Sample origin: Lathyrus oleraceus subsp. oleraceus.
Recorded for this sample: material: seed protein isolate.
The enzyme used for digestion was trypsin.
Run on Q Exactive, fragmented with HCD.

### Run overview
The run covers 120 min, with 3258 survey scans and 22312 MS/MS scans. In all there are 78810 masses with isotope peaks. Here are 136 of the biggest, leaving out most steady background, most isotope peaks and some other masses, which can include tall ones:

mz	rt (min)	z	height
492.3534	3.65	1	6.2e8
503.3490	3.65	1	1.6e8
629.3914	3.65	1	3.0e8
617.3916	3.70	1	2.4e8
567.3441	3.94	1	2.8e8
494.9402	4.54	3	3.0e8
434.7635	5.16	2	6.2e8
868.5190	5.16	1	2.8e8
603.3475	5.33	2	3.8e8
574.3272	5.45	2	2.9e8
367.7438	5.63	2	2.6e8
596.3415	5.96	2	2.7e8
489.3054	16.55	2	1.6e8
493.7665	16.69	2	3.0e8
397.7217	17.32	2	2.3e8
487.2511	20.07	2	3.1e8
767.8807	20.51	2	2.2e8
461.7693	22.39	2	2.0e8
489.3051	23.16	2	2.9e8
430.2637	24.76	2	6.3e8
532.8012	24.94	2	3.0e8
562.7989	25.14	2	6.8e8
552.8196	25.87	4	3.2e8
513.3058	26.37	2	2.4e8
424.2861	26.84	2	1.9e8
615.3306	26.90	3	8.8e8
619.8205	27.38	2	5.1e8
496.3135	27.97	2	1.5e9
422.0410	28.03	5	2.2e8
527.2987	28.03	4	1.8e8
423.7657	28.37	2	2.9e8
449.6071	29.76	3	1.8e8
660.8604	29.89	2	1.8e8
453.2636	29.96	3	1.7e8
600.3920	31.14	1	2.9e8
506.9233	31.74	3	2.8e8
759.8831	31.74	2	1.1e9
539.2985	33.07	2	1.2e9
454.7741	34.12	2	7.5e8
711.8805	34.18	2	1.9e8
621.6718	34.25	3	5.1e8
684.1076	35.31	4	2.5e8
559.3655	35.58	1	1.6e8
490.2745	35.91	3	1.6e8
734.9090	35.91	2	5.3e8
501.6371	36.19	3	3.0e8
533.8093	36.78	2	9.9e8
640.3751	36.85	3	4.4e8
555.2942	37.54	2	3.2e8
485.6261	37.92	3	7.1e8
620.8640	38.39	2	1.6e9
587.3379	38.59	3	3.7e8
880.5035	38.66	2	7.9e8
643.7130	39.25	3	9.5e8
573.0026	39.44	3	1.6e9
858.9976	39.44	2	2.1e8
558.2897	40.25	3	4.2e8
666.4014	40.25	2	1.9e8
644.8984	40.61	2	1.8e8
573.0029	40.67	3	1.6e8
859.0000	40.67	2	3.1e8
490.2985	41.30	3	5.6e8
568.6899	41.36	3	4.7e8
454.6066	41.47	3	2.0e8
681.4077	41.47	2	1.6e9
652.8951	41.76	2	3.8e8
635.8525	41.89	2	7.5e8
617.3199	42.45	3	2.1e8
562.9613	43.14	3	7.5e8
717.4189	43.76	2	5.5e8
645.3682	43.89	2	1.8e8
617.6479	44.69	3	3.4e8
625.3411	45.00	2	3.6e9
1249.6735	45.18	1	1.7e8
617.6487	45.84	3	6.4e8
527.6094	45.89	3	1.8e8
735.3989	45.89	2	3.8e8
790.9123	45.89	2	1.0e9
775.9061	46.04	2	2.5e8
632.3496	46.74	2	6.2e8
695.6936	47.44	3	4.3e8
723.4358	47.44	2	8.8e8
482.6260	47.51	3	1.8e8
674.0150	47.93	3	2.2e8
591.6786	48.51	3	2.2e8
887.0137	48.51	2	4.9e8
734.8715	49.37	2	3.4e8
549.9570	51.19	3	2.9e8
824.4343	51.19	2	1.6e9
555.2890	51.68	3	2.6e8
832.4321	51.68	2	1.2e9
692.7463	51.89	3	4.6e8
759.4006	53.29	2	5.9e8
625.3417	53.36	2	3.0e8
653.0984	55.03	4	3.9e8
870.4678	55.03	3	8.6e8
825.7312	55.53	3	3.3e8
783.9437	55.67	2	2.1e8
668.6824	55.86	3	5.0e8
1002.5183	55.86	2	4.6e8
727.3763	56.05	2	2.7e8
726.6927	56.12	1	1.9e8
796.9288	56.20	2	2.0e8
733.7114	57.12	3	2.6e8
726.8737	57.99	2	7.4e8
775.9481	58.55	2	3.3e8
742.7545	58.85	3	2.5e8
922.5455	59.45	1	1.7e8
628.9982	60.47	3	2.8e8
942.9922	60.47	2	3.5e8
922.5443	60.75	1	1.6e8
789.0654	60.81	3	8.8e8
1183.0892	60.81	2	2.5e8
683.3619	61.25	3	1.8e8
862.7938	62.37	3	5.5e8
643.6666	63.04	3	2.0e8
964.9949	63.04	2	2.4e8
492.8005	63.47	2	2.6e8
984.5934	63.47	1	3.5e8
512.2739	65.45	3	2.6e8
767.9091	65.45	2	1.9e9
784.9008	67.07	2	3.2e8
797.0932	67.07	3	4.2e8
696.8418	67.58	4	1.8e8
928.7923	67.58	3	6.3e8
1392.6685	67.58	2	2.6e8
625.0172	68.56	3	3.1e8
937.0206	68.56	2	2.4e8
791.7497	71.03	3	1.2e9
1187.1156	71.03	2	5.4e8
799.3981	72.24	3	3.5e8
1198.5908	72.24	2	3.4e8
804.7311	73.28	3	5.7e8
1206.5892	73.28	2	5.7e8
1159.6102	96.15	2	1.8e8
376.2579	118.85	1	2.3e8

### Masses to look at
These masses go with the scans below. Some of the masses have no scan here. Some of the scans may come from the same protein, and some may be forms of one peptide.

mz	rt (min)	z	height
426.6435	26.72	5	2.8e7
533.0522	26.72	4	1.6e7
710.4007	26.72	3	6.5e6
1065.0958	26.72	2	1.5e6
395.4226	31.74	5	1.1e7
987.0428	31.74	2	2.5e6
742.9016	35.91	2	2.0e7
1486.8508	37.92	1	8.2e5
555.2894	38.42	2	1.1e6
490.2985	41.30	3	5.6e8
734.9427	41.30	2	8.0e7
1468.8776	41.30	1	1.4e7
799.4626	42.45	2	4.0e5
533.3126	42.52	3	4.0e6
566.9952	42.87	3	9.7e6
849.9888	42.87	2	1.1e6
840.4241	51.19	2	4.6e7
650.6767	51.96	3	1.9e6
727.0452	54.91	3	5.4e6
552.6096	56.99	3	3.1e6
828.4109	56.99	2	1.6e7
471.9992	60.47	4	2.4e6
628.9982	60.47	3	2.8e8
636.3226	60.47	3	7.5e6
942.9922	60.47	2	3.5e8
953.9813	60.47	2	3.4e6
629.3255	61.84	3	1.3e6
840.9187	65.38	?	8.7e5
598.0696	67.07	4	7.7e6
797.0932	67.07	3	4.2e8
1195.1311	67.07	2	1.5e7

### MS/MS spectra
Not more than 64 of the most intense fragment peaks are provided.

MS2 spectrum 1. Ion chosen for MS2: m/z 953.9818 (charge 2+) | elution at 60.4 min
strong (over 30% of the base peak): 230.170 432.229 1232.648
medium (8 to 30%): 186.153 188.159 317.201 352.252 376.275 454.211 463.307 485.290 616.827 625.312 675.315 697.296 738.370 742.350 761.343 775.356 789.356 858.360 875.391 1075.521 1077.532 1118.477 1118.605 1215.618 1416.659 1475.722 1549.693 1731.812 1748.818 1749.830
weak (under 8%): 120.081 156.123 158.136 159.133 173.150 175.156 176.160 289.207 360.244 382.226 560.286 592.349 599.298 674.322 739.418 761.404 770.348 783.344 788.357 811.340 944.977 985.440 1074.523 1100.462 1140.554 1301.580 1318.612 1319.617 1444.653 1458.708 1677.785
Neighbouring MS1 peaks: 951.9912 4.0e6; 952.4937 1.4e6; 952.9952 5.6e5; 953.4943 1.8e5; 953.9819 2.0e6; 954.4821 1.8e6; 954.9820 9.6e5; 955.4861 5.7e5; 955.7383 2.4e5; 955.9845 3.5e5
Interpretation: [TMT6plex]-SDQDNPFIFESK[TMT6plex] and a sodium ion in place of a proton (+21.982 Da), position not fixed by the fragments
P(correct): 0.90
Source protein: Cupin type-1 domain-containing protein (KIW84_050650, A0A9D5AEW2)
Peak identities: tag ion = 230.170, b(2) = 432.229, y(8) = 1232.648, b(4) = 675.315, y(2) = 463.307, y(7) = 1118.605, y(1) = 376.275, y(8)++ = 616.827, y(10)++ = 738.370, y(10) = 1475.722, b(5) = 789.356, b(1) = 317.201, a(10) = 1416.659, y(8)-NH3 = 1215.618, b(10) = 1444.653, y(10)-NH3 = 1458.708, a(1) = 289.207, parent-H2O++ = 944.977, b(3) = 560.286, y(4) = 761.404, imm(F) = 120.081

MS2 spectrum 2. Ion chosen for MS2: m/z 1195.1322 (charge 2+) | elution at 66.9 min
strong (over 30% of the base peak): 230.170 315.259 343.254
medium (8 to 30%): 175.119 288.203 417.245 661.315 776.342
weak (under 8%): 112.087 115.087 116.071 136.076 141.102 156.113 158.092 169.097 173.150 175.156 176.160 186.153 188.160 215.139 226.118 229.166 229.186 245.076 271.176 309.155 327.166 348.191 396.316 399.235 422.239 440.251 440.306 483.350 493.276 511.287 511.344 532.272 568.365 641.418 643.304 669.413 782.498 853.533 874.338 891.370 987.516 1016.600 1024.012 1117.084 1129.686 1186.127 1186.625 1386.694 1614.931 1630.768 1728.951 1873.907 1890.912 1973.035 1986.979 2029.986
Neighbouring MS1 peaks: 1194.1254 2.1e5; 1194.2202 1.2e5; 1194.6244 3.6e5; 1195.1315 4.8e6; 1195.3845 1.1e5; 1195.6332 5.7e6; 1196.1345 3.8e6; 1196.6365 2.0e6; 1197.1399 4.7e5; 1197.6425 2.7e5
Interpretation: [TMT6plex]-LPAGTIAYLVNRDDEDELR
P(correct): 0.99
Source protein: Cupin type-1 domain-containing protein (KIW84_050650, A0A9D5AEW2)
Peak identities: tag ion = 230.170, a(1) = 315.259, b(1) = 343.254, y(2) = 288.203, y(1) = 175.119, y(3) = 417.245, y(5) = 661.315, y(6) = 776.342, b(5) = 669.413, PAGT internal = 327.166, y(4) = 532.272, y(1)-NH3 = 158.092, b(7) = 853.533, parent-NH3++ = 1186.625, y(2)-NH3 = 271.176, PAG internal = 226.118, PA internal = 169.097, b(3) = 511.344, b(6) = 782.498, y(18)++ = 1024.012, b(4) = 568.365, y(5)-H2O = 643.304, y(7) = 891.370, PA-CO internal = 141.102, y(3)-H2O = 399.235, y(7)-NH3 = 874.338, DE internal = 245.076, b(14) = 1728.951, b(2) = 440.306, a(3) = 483.350, b(8) = 1016.600, imm(Y) = 136.076, imm(R-NH3) = 112.087, PAGTIA internal = 511.287, b(9) = 1129.686, PAGTI internal = 440.251, TI internal = 215.139, y(18)-NH3 = 2029.986, IAY internal = 348.191, parent-H2O++ = 1186.127, a(5) = 641.418

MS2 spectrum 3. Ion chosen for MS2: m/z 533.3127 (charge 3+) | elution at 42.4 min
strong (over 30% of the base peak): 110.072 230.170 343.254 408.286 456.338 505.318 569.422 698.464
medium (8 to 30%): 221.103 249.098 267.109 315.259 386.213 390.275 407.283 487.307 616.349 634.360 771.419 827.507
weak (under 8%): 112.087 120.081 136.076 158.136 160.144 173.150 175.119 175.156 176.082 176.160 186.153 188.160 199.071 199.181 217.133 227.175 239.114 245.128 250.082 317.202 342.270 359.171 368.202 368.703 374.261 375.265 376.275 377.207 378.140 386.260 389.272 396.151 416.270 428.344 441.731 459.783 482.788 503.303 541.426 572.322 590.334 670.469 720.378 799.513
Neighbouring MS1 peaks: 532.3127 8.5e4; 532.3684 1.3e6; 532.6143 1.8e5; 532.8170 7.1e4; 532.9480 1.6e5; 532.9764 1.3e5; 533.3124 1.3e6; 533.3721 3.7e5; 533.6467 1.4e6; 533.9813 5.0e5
Interpretation: [TMT6plex]-ILLEEHEK[TMT6plex]E
P(correct): 0.99
Source protein: Cupin type-1 domain-containing protein (KIW84_050650, A0A9D5AEW2)
Peak identities: imm(H) = 110.072, tag ion = 230.170, b(2) = 456.338, b(1) = 343.254, y(2) = 505.318, b(3) = 569.422, b(4) = 698.464, y(3) = 634.360, b(5) = 827.507, a(1) = 315.259, EH-H2O internal = 249.098, EH internal = 267.109, y(2)-H2O = 487.307, y(4)++ = 386.213, y(4) = 771.419, y(3)-H2O = 616.349, a(4) = 670.469, a(5) = 799.513, EH-CO internal = 239.114, a(3) = 541.426, b(6)++ = 482.788, a(2) = 428.344, EEH-H2O internal = 378.140, LL-CO internal = 199.181, LL internal = 227.175, EEH internal = 396.151, y(5)-H2O++ = 441.731, y(4)-H2O++ = 377.207

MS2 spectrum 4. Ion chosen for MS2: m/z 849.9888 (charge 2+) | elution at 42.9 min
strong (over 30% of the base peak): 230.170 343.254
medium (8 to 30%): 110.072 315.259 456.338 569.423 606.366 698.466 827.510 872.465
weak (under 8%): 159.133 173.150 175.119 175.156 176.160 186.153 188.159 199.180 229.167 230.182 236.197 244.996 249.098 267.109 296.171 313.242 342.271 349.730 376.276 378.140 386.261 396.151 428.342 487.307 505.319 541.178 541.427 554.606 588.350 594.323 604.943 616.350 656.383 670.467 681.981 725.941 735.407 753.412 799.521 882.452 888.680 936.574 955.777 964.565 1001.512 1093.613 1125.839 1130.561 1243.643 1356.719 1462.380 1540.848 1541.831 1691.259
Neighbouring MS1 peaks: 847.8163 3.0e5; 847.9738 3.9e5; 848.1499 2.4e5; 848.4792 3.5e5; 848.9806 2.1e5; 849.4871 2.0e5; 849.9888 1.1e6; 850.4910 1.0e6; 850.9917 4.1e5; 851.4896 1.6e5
Compared with scan 3, this peptide measures about 101.05 Da heavier. Shared peaks include that scan's b(1), b(2), b(3), b(4) and b(5). Shifted by that mass: scan 3's y(2) to 606.366 (y(3) here), y(3) to 735.407 (y(4) here), y(4) to 872.465 (y(5) here).
Interpretation: [TMT6plex]-ILLEEHEK[TMT6plex]ET
P(correct): 0.99
Source protein: Cupin type-1 domain-containing protein (KIW84_050650, A0A9D5AEW2)
Peak identities: tag ion = 230.170, b(1) = 343.254, a(1) = 315.259, b(2) = 456.338, b(4) = 698.466, b(5) = 827.510, y(3) = 606.366, b(3) = 569.423, y(5) = 872.465, imm(H) = 110.072, y(4) = 735.407, y(6) = 1001.512, b(6) = 964.565, b(7) = 1093.613, EK[TMT6plex]E internal = 616.350, EH internal = 267.109, y(8) = 1243.643, b(8)++ = 725.941, EEH internal = 396.151, y(7) = 1130.561, EK[TMT6plex] internal = 487.307, y(9) = 1356.719, a(6) = 936.574, a(3) = 541.427, a(4) = 670.467, a(2) = 428.342, EEH-H2O internal = 378.140, EHEK[TMT6plex] internal = 753.412, y(3)-H2O = 588.350, EH-H2O internal = 249.098

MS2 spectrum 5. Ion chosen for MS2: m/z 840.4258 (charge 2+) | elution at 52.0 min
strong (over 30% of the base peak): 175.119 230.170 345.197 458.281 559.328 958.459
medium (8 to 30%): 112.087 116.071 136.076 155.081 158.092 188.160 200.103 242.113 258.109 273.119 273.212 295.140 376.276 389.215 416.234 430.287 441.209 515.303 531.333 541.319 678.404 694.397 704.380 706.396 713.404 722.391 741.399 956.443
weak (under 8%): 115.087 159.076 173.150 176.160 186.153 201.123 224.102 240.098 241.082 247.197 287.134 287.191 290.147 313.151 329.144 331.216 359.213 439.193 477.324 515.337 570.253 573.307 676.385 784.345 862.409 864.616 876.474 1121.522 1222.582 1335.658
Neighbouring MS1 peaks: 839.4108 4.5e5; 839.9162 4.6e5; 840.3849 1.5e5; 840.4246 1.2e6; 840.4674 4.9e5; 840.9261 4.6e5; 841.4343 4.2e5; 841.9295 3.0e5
Interpretation: no reliable match

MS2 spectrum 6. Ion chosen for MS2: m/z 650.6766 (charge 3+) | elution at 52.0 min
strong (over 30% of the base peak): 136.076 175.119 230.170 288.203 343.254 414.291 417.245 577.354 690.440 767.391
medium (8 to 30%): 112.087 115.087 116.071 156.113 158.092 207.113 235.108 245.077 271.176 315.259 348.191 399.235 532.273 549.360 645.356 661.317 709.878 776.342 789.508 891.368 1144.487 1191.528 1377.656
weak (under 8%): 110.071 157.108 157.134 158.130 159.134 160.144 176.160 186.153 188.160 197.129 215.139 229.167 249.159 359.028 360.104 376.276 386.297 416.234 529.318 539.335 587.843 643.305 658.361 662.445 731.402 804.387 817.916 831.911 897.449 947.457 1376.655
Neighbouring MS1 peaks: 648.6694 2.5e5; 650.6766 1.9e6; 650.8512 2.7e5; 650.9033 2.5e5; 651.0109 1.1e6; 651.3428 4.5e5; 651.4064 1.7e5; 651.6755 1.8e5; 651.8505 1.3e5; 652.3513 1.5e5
Against scan 2, this peptide measures about 439.24 Da lighter. The peaks in common include scan 2's b(1), y(1), y(2), y(3), y(4), y(5), y(6) and y(7). Shifted by that mass, divided by the ion's charge: scan 2's b(7) to 414.291 (b(2) here), b(8) to 577.354 (b(3) here), b(9) to 690.440 (b(4) here), y(18)++ to 804.387 (y(13)++ here).
Interpretation: [TMT6plex]-IAYLVNRDDEDELR
P(correct): 0.99
Source protein: Cupin type-1 domain-containing protein (KIW84_050650, A0A9D5AEW2)
Peak identities: tag ion = 230.170, y(1) = 175.119, y(2) = 288.203, b(3) = 577.354, b(2) = 414.291, b(4) = 690.440, y(3) = 417.245, b(1) = 343.254, b(11)++ = 767.391, imm(Y) = 136.076, a(1) = 315.259, y(1)-NH3 = 158.092, y(5) = 661.317, AY internal = 235.108, b(9)++ = 645.356, imm(R-NH3) = 112.087, y(2)-NH3 = 271.176, DE internal = 245.077, b(10)++ = 709.878, AYL internal = 348.191, y(6) = 776.342, a(3) = 549.360, y(4) = 532.273, y(7) = 891.368, AY-CO internal = 207.113, b(5) = 789.508, y(9)-NH3 = 1144.487, y(3)-H2O = 399.235, a(4) = 662.445, y(5)-H2O = 643.305, a(2) = 386.297, y(1)-H2O = 157.108, y(13)++ = 804.387, DDE internal = 360.104, b(12)++ = 831.911, b(8)++ = 587.843

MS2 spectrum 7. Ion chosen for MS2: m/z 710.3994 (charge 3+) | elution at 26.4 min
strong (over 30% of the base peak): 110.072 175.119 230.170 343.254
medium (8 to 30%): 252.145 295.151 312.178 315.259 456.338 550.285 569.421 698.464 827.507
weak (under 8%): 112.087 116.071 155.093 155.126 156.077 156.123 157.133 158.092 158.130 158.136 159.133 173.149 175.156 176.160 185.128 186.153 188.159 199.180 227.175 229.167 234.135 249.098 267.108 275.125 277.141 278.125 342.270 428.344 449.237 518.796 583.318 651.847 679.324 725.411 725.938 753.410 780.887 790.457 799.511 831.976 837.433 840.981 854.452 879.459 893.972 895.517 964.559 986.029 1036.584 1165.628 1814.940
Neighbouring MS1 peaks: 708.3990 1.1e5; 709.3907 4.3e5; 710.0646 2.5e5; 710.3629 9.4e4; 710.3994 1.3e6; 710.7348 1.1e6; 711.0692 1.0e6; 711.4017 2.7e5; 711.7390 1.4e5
Against scan 4, this peptide measures about 430.21 Da heavier. The peaks in common include scan 4's b(1), b(2), b(3), b(4), b(5), b(6) and b(8)++. Moved by the same mass: scan 4's y(3) to 1036.584 (y(6) here), y(4) to 1165.628 (y(7) here).
Interpretation: [TMT6plex]-ILLEEHEK[TMT6plex]ETHHR
P(correct): 0.99
Source protein: Cupin type-1 domain-containing protein (KIW84_050650, A0A9D5AEW2)
Peak identities: tag ion = 230.170, y(1) = 175.119, imm(H) = 110.072, b(1) = 343.254, b(2) = 456.338, a(1) = 315.259, b(4) = 698.464, b(5) = 827.507, b(3) = 569.421, y(2) = 312.178, y(4) = 550.285, y(2)-NH3 = 295.151, y(1)-NH3 = 158.092, y(3) = 449.237, y(8)++ = 651.847, y(5) = 679.324, HH internal = 275.125, b(9)++ = 790.457, y(11)++ = 837.433, EH internal = 267.108, y(6)++ = 518.796, y(6) = 1036.584, LL-CO internal = 199.180, LL internal = 227.175, a(5) = 799.511, b(6) = 964.559, imm(R-NH3) = 112.087, b(10)-H2O++ = 831.976, a(2) = 428.344, b(8)++ = 725.938, y(10)++ = 780.887, EH-H2O internal = 249.098, y(7) = 1165.628, y(12)++ = 893.972, y(7)++ = 583.318, EHEK[TMT6plex] internal = 753.410, K[TMT6plex]ETH internal = 725.411, b(10)++ = 840.981

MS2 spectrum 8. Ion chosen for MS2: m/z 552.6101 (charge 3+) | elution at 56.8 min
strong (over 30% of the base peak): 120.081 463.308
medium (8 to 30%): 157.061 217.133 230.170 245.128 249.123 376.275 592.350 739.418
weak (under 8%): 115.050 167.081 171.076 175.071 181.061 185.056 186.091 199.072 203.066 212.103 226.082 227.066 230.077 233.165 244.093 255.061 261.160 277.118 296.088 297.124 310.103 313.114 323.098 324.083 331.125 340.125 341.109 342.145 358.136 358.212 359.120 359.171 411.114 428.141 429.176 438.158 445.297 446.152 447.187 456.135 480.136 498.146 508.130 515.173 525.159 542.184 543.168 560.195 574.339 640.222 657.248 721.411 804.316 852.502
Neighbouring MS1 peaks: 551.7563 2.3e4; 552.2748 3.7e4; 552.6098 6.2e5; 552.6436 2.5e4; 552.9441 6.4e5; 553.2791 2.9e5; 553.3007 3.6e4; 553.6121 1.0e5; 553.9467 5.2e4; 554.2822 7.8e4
Interpretation: SDQDNPFIFESK[TMT6plex]
P(correct): 0.99
Source protein: Cupin type-1 domain-containing protein (KIW84_050650, A0A9D5AEW2)
Peak identities: imm(F) = 120.081, y(2) = 463.308, y(1) = 376.275, y(3) = 592.350, tag ion = 230.170, y(4) = 739.418, PF-CO internal = 217.133, PF internal = 245.128, FE-CO internal = 249.123, y(3)-H2O = 574.339, DQ internal = 244.093, b(5) = 560.195, b(2) = 203.066, FI-CO internal = 233.165, QDN internal = 358.136, FE internal = 277.118, a(2) = 175.071, DN internal = 230.077, b(5)-NH3 = 543.168, b(4) = 446.152, b(5)-H2O = 542.184, y(5) = 852.502, b(3) = 331.125, b(3)-H2O = 313.114, b(6) = 657.248, b(6)-NH3 = 640.222, b(4)-H2O = 428.141, y(2)-H2O = 445.297, PFI internal = 358.212, DQD internal = 359.120, NPF internal = 359.171, b(7) = 804.316, b(2)-H2O = 185.056, FI internal = 261.160, NP internal = 212.103, y(4)-H2O = 721.411

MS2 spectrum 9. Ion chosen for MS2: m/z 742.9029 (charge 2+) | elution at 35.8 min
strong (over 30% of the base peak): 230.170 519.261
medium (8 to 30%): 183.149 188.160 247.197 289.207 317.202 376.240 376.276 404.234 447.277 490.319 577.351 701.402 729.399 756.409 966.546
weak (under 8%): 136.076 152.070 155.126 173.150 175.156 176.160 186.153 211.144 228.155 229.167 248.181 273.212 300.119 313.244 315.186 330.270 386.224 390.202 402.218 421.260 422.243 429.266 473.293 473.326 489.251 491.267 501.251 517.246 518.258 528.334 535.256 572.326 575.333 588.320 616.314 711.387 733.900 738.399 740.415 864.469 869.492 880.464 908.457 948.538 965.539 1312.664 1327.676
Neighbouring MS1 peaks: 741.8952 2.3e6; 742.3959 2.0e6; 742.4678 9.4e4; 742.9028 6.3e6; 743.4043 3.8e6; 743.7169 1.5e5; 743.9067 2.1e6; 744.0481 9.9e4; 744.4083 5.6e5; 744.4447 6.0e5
Interpretation: unknown

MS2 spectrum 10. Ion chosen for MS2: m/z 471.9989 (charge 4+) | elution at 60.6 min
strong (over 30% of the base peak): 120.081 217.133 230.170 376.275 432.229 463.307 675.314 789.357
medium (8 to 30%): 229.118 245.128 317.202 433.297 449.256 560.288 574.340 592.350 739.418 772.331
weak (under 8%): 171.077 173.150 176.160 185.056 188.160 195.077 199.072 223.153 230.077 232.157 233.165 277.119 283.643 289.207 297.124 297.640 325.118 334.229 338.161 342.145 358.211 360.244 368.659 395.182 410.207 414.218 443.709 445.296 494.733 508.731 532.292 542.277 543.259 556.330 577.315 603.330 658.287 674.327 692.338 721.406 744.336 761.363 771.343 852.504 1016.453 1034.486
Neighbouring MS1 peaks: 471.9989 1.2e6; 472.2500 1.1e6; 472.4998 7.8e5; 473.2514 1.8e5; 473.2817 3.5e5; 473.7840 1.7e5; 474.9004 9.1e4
Against scan 8, the neutral mass is about 229.16 Da heavier. The peaks in common include scan 8's y(1), y(2), y(3), y(4) and y(5). Shifted by that mass: that scan's b(2) to 432.229, b(3) to 560.288, b(4) to 675.314, b(5) to 789.357.
Interpretation: [TMT6plex]-SDQDNPFIFESK[TMT6plex]
P(correct): 0.99
Source protein: Cupin type-1 domain-containing protein (KIW84_050650, A0A9D5AEW2)
Peak identities: imm(F) = 120.081, y(2) = 463.307, b(5) = 789.357, y(1) = 376.275, b(2) = 432.229, b(4) = 675.314, PF-CO internal = 217.133, tag ion = 230.170, PF internal = 245.128, y(3)-H2O = 574.340, b(3) = 560.288, y(3) = 592.350, b(1) = 317.202, b(5)-NH3 = 772.331, y(4) = 739.418, y(2)++ = 232.157, DN internal = 230.077, y(4)-H2O = 721.406, a(5) = 761.363, y(2)-H2O = 445.296, b(7)-NH3 = 1016.453, b(4)-NH3 = 658.287, a(1) = 289.207, PFI internal = 358.211, a(3) = 532.292, b(5)-H2O = 771.343, b(3)-NH3 = 543.259, b(2)-H2O = 414.218, b(3)-H2O = 542.277, FE internal = 277.119, y(2)-H2O++ = 223.153, y(5) = 852.504

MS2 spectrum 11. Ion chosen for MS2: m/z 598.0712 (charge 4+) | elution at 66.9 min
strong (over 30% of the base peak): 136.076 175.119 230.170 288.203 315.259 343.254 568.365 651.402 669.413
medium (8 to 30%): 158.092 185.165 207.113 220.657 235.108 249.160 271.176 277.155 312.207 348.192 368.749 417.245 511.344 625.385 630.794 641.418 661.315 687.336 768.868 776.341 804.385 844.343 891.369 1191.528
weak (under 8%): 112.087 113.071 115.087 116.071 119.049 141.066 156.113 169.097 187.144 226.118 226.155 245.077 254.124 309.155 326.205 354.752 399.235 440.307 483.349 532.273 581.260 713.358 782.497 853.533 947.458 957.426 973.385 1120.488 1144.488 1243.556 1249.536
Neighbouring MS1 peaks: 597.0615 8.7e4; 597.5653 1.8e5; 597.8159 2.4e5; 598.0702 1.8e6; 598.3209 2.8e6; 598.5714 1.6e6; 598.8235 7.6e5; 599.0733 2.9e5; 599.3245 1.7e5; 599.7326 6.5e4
Same neutral mass as scan 2, at another charge and at about the same time. The peaks in common include scan 2's b(7), y(1), y(2), y(3), y(4), y(5), y(6) and y(7).
Interpretation: [TMT6plex]-LPAGTIAYLVNRDDEDELR
P(correct): 0.99
Source protein: Cupin type-1 domain-containing protein (KIW84_050650, A0A9D5AEW2)
Peak identities: b(1) = 343.254, imm(Y) = 136.076, b(5) = 669.413, y(2) = 288.203, y(1) = 175.119, tag ion = 230.170, b(5)-H2O = 651.402, b(4) = 568.365, a(1) = 315.259, y(3) = 417.245, b(3) = 511.344, AY-CO internal = 207.113, AY internal = 235.108, YL-CO internal = 249.160, a(5) = 641.418, y(1)-NH3 = 158.092, y(12)++ = 768.868, y(11)++ = 687.336, y(5) = 661.315, y(10)++ = 630.794, y(13)++ = 804.385, YL internal = 277.155, y(6) = 776.341, y(2)-NH3 = 271.176, IAY internal = 348.192, y(7) = 891.369, y(4) = 532.273, a(3) = 483.349, b(7) = 853.533, b(6) = 782.497, y(9)-NH3 = 1144.488, imm(R-NH3) = 112.087, b(2) = 440.307, PA internal = 169.097, y(9)++ = 581.260, DE internal = 245.077, y(3)-H2O = 399.235, y(10)-NH3 = 1243.556, PAG internal = 226.118

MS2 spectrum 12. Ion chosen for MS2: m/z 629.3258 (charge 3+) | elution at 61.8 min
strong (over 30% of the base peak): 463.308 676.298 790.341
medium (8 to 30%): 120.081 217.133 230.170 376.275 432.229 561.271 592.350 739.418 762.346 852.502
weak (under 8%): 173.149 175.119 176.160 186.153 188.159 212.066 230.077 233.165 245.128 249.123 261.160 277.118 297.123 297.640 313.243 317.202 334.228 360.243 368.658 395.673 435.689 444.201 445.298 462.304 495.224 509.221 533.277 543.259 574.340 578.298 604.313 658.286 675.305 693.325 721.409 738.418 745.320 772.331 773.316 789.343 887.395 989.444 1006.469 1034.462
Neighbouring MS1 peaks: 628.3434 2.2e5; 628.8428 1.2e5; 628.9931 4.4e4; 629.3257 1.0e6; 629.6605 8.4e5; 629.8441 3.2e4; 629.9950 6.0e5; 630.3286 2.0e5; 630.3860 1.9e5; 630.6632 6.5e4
Against scan 10, the neutral mass is about 0.99 Da heavier. Shared peaks include that scan's b(1), b(2), y(1), y(2), y(3), y(4) and y(5). Moved by the same mass: that scan's b(3) to 561.271, b(4) to 676.298, b(5) to 790.341.
Interpretation: [TMT6plex]-SDQ[Deamidated]DNPFIFESK[TMT6plex]
P(correct): 0.99
Source protein: Cupin type-1 domain-containing protein (KIW84_050650, A0A9D5AEW2)
Peak identities: b(5) = 790.341, b(4) = 676.298, y(2) = 463.308, tag ion = 230.170, y(4) = 739.418, imm(F) = 120.081, b(2) = 432.229, y(3) = 592.350, y(1) = 376.275, PF-CO internal = 217.133, b(3) = 561.271, a(5) = 762.346, y(5) = 852.502, b(5)-NH3 = 773.316, b(7) = 1034.462, FE-CO internal = 249.123, b(6) = 887.395, y(3)-H2O = 574.340, PF internal = 245.128, a(7) = 1006.469, b(1) = 317.202, FI-CO internal = 233.165, b(5)-H2O = 772.331, a(3) = 533.277, FE internal = 277.118, b(4)-H2O = 658.286, DN internal = 230.077, y(2)-H2O = 445.298, y(4)-H2O = 721.409, FI internal = 261.160, b(3)-H2O = 543.259

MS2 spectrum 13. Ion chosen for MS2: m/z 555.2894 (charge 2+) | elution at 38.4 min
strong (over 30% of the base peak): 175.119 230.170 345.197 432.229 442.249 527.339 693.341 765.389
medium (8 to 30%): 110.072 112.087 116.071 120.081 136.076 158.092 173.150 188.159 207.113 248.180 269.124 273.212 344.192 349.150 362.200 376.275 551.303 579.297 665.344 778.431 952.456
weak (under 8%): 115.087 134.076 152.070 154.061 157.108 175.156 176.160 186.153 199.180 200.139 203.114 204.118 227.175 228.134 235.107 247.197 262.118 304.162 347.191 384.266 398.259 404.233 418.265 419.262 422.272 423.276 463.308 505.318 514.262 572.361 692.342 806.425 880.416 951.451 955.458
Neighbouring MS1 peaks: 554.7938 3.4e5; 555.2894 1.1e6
Interpretation: [TMT6plex]-DSFNLER
P(correct): 0.90
Source protein: Cupin type-1 domain-containing protein (KIW84_050650, A0A9D5AEW2)
Peak identities: b(1) = 345.197, y(1) = 175.119, tag ion = 230.170, b(4) = 693.341, y(6) = 765.389, b(2) = 432.229, b(3) = 579.297, imm(F) = 120.081, y(1)-NH3 = 158.092, a(3) = 551.303, imm(R-NH3) = 112.087, a(4) = 665.344, SFN internal = 349.150, SF-CO internal = 207.113, a(5) = 778.431, y(4)-NH3 = 514.262, SF internal = 235.107, a(2) = 404.233, y(2) = 304.162, FN internal = 262.118, b(5) = 806.425, NL-CO internal = 200.139, y(1)-H2O = 157.108, NL internal = 228.134

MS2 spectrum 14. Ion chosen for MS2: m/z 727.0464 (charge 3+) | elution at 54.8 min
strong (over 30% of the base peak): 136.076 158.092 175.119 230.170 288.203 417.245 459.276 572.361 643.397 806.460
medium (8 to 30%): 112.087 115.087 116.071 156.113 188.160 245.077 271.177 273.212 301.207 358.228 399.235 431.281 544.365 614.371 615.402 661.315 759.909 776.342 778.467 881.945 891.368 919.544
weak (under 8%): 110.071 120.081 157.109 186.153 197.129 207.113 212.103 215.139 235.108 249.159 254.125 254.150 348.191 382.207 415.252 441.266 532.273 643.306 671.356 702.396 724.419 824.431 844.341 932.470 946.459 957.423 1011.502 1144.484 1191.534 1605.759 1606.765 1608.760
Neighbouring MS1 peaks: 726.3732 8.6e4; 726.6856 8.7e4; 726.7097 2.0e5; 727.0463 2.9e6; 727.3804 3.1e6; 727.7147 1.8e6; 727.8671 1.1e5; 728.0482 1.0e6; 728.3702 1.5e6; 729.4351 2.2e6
Against scan 2, this peptide measures about 210.13 Da lighter. Recurring here: scan 2's y(1), y(2), y(3), y(4), y(5), y(6) and y(7). Moved by the same mass: that scan's b(3) to 301.207 (b(1) here), b(4) to 358.228 (b(2) here), b(5) to 459.276 (b(3) here), b(6) to 572.361 (b(4) here), b(7) to 643.397 (b(5) here).
Interpretation: [TMT6plex]-AGTIAYLVNRDDEDELR
P(correct): 0.99
Source protein: Cupin type-1 domain-containing protein (KIW84_050650, A0A9D5AEW2)
Peak identities: y(2) = 288.203, y(1) = 175.119, b(5) = 643.397, imm(Y) = 136.076, tag ion = 230.170, y(3) = 417.245, b(4) = 572.361, b(3) = 459.276, b(6) = 806.460, y(1)-NH3 = 158.092, b(14)++ = 881.945, y(5) = 661.315, a(1) = 273.212, y(2)-NH3 = 271.177, b(12)++ = 759.909, b(1) = 301.207, y(6) = 776.342, b(7) = 919.544, a(3) = 431.281, imm(R-NH3) = 112.087, b(2) = 358.228, a(4) = 544.365, y(7) = 891.368, a(6) = 778.467, y(3)-H2O = 399.235, DE internal = 245.077, a(5) = 615.402, y(4) = 532.273, TI internal = 215.139, AY internal = 235.108, IAY internal = 348.191, y(9)-NH3 = 1144.484, b(15)++ = 946.459, b(3)-H2O = 441.266, y(1)-H2O = 157.109, y(5)-H2O = 643.306, b(11)++ = 702.396, b(13)++ = 824.431, TI-H2O internal = 197.129, AY-CO internal = 207.113

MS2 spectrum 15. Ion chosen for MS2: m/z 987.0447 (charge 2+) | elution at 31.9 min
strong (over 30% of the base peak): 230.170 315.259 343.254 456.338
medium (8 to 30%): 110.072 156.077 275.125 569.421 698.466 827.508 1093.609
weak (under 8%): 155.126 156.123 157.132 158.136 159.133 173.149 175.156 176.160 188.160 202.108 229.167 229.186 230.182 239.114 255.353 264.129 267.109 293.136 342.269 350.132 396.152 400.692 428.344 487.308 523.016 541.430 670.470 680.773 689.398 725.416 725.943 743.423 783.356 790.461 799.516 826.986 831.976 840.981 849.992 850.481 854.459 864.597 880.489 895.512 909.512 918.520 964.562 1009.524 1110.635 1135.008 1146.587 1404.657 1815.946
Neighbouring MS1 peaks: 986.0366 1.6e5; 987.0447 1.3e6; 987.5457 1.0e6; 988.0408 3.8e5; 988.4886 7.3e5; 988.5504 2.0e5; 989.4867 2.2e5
Against scan 7, this peptide measures about 156.10 Da lighter. Recurring here: that scan's b(2), b(3), b(4), b(5), b(6), b(8)++, b(9)++ and b(10)++. Moved by the same mass: scan 7's y(2) to 156.077 (y(1) here), y(3) to 293.136 (y(2) here), y(6) to 880.489 (y(5) here), y(7) to 1009.524 (y(6) here).
Interpretation: [TMT6plex]-ILLEEHEK[TMT6plex]ETHH
P(correct): 0.99
Source protein: Cupin type-1 domain-containing protein (KIW84_050650, A0A9D5AEW2)
Peak identities: tag ion = 230.170, b(1) = 343.254, a(1) = 315.259, b(2) = 456.338, y(1) = 156.077, imm(H) = 110.072, b(5) = 827.508, y(2)-H2O = 275.125, b(3) = 569.421, b(4) = 698.466, b(7) = 1093.609, y(6) = 1009.524, b(9)++ = 790.461, y(7) = 1146.587, TH internal = 239.114, a(5) = 799.516, b(10)-H2O++ = 831.976, y(5) = 880.489, b(11)++ = 909.512, a(2) = 428.344, EK[TMT6plex] internal = 487.308, a(4) = 670.470, b(6) = 964.562, EEH internal = 396.152, b(10)++ = 840.981, y(9) = 1404.657, K[TMT6plex]ETH internal = 725.416, b(8)++ = 725.943, a(3) = 541.430, y(2) = 293.136, EH internal = 267.109

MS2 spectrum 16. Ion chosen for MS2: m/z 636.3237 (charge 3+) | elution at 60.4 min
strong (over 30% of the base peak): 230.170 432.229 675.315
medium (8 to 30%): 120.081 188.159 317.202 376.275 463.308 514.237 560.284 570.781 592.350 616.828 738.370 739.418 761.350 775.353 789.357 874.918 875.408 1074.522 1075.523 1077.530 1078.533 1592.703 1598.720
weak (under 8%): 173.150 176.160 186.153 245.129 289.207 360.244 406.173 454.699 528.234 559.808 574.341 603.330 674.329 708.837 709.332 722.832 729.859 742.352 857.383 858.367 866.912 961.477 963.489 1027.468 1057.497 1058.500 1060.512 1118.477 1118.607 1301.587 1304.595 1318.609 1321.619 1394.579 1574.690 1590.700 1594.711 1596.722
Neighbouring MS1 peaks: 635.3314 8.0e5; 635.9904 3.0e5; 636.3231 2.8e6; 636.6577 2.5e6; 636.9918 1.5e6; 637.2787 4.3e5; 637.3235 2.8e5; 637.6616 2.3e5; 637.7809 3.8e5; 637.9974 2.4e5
Interpretation: no confident match

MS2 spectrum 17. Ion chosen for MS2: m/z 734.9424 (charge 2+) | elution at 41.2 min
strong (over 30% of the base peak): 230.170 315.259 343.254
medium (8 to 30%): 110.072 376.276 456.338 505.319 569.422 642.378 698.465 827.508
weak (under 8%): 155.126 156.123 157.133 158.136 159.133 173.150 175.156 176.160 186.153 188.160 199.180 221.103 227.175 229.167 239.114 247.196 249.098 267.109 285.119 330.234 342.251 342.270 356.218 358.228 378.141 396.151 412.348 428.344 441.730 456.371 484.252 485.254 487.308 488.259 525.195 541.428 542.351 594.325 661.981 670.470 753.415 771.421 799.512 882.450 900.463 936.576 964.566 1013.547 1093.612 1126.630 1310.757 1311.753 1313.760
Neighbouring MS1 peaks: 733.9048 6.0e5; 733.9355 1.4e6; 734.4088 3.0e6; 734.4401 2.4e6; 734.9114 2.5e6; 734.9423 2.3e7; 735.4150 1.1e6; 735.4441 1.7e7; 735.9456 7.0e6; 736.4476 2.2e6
Compared with scan 3, the neutral mass is about 129.05 Da lighter. Shared peaks include scan 3's b(1), b(2), b(3), b(4) and b(5). Shifted by that mass: that scan's y(2) to 376.276 (y(1) here), y(3) to 505.319 (y(2) here), y(4) to 642.378 (y(3) here).
Interpretation: [TMT6plex]-ILLEEHEK[TMT6plex]
P(correct): 0.99
Source protein: Cupin type-1 domain-containing protein (KIW84_050650, A0A9D5AEW2)
Peak identities: tag ion = 230.170, b(1) = 343.254, a(1) = 315.259, b(2) = 456.338, y(1) = 376.276, b(4) = 698.465, y(2) = 505.319, y(3) = 642.378, b(5) = 827.508, b(3) = 569.422, imm(H) = 110.072, y(5) = 900.463, y(4) = 771.421, EH internal = 267.109, y(7) = 1126.630, y(6) = 1013.547, b(6) = 964.566, EEH internal = 396.151, a(5) = 799.512, y(4)-H2O = 753.415, a(4) = 670.470, a(2) = 428.344, EEH-H2O internal = 378.141, y(2)-H2O = 487.308, a(3) = 541.428, b(7) = 1093.612, a(6) = 936.576, EH-H2O internal = 249.098, EH-CO internal = 239.114, LL internal = 227.175, y(5)-H2O = 882.450, y(5)-H2O++ = 441.730, EEHE internal = 525.195, LL-CO internal = 199.180, LLE internal = 356.218

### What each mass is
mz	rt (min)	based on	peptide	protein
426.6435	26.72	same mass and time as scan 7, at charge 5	[TMT6plex]-ILLEEHEK[TMT6plex]ETHHR	Cupin type-1 domain-containing protein (A0A9D5AEW2)
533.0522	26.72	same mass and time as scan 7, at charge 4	[TMT6plex]-ILLEEHEK[TMT6plex]ETHHR	Cupin type-1 domain-containing protein (A0A9D5AEW2)
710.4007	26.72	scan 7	[TMT6plex]-ILLEEHEK[TMT6plex]ETHHR	Cupin type-1 domain-containing protein (A0A9D5AEW2)
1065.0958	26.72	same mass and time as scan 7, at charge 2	[TMT6plex]-ILLEEHEK[TMT6plex]ETHHR	Cupin type-1 domain-containing protein (A0A9D5AEW2)
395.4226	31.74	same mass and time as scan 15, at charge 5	[TMT6plex]-ILLEEHEK[TMT6plex]ETHH	Cupin type-1 domain-containing protein (A0A9D5AEW2)
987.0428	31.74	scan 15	[TMT6plex]-ILLEEHEK[TMT6plex]ETHH	Cupin type-1 domain-containing protein (A0A9D5AEW2)
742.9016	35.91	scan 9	not assigned	-
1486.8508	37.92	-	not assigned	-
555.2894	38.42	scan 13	[TMT6plex]-DSFNLER	Cupin type-1 domain-containing protein (A0A9D5AEW2)
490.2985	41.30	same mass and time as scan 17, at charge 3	[TMT6plex]-ILLEEHEK[TMT6plex]	Cupin type-1 domain-containing protein (A0A9D5AEW2)
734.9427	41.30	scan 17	[TMT6plex]-ILLEEHEK[TMT6plex]	Cupin type-1 domain-containing protein (A0A9D5AEW2)
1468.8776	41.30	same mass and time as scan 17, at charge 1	[TMT6plex]-ILLEEHEK[TMT6plex]	Cupin type-1 domain-containing protein (A0A9D5AEW2)
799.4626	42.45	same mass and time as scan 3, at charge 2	[TMT6plex]-ILLEEHEK[TMT6plex]E	Cupin type-1 domain-containing protein (A0A9D5AEW2)
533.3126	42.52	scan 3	[TMT6plex]-ILLEEHEK[TMT6plex]E	Cupin type-1 domain-containing protein (A0A9D5AEW2)
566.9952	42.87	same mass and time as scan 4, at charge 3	[TMT6plex]-ILLEEHEK[TMT6plex]ET	Cupin type-1 domain-containing protein (A0A9D5AEW2)
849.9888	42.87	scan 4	[TMT6plex]-ILLEEHEK[TMT6plex]ET	Cupin type-1 domain-containing protein (A0A9D5AEW2)
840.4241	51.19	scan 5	not assigned	-
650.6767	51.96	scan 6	[TMT6plex]-IAYLVNRDDEDELR	Cupin type-1 domain-containing protein (A0A9D5AEW2)
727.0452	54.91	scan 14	[TMT6plex]-AGTIAYLVNRDDEDELR	Cupin type-1 domain-containing protein (A0A9D5AEW2)
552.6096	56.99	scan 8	SDQDNPFIFESK[TMT6plex]	Cupin type-1 domain-containing protein (A0A9D5AEW2)
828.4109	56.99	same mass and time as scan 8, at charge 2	SDQDNPFIFESK[TMT6plex]	Cupin type-1 domain-containing protein (A0A9D5AEW2)
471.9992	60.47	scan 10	[TMT6plex]-SDQDNPFIFESK[TMT6plex]	Cupin type-1 domain-containing protein (A0A9D5AEW2)
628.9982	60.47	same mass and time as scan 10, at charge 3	[TMT6plex]-SDQDNPFIFESK[TMT6plex]	Cupin type-1 domain-containing protein (A0A9D5AEW2)
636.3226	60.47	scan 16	not assigned	-
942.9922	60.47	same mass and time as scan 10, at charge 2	[TMT6plex]-SDQDNPFIFESK[TMT6plex]	Cupin type-1 domain-containing protein (A0A9D5AEW2)
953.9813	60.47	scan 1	[TMT6plex]-SDQDNPFIFESK[TMT6plex] + a sodium ion in place of a proton (+21.982 Da) (site open)	Cupin type-1 domain-containing protein (A0A9D5AEW2)
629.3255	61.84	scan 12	[TMT6plex]-SDQ[Deamidated]DNPFIFESK[TMT6plex]	Cupin type-1 domain-containing protein (A0A9D5AEW2)
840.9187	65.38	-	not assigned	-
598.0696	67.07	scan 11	[TMT6plex]-LPAGTIAYLVNRDDEDELR	Cupin type-1 domain-containing protein (A0A9D5AEW2)
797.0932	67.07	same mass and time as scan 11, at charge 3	[TMT6plex]-LPAGTIAYLVNRDDEDELR	Cupin type-1 domain-containing protein (A0A9D5AEW2)
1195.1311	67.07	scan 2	[TMT6plex]-LPAGTIAYLVNRDDEDELR	Cupin type-1 domain-containing protein (A0A9D5AEW2)

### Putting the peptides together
- Scans 1, 2, 3, 4, 6, 7, 8, 10, 11, 12, 13, 14, 15 and 17: 10 peptides of Cupin type-1 domain-containing protein (KIW84_050650, A0A9D5AEW2). These scans cover residues 30-41, 115-121, 127-145 and 196-208 of its 463 residues.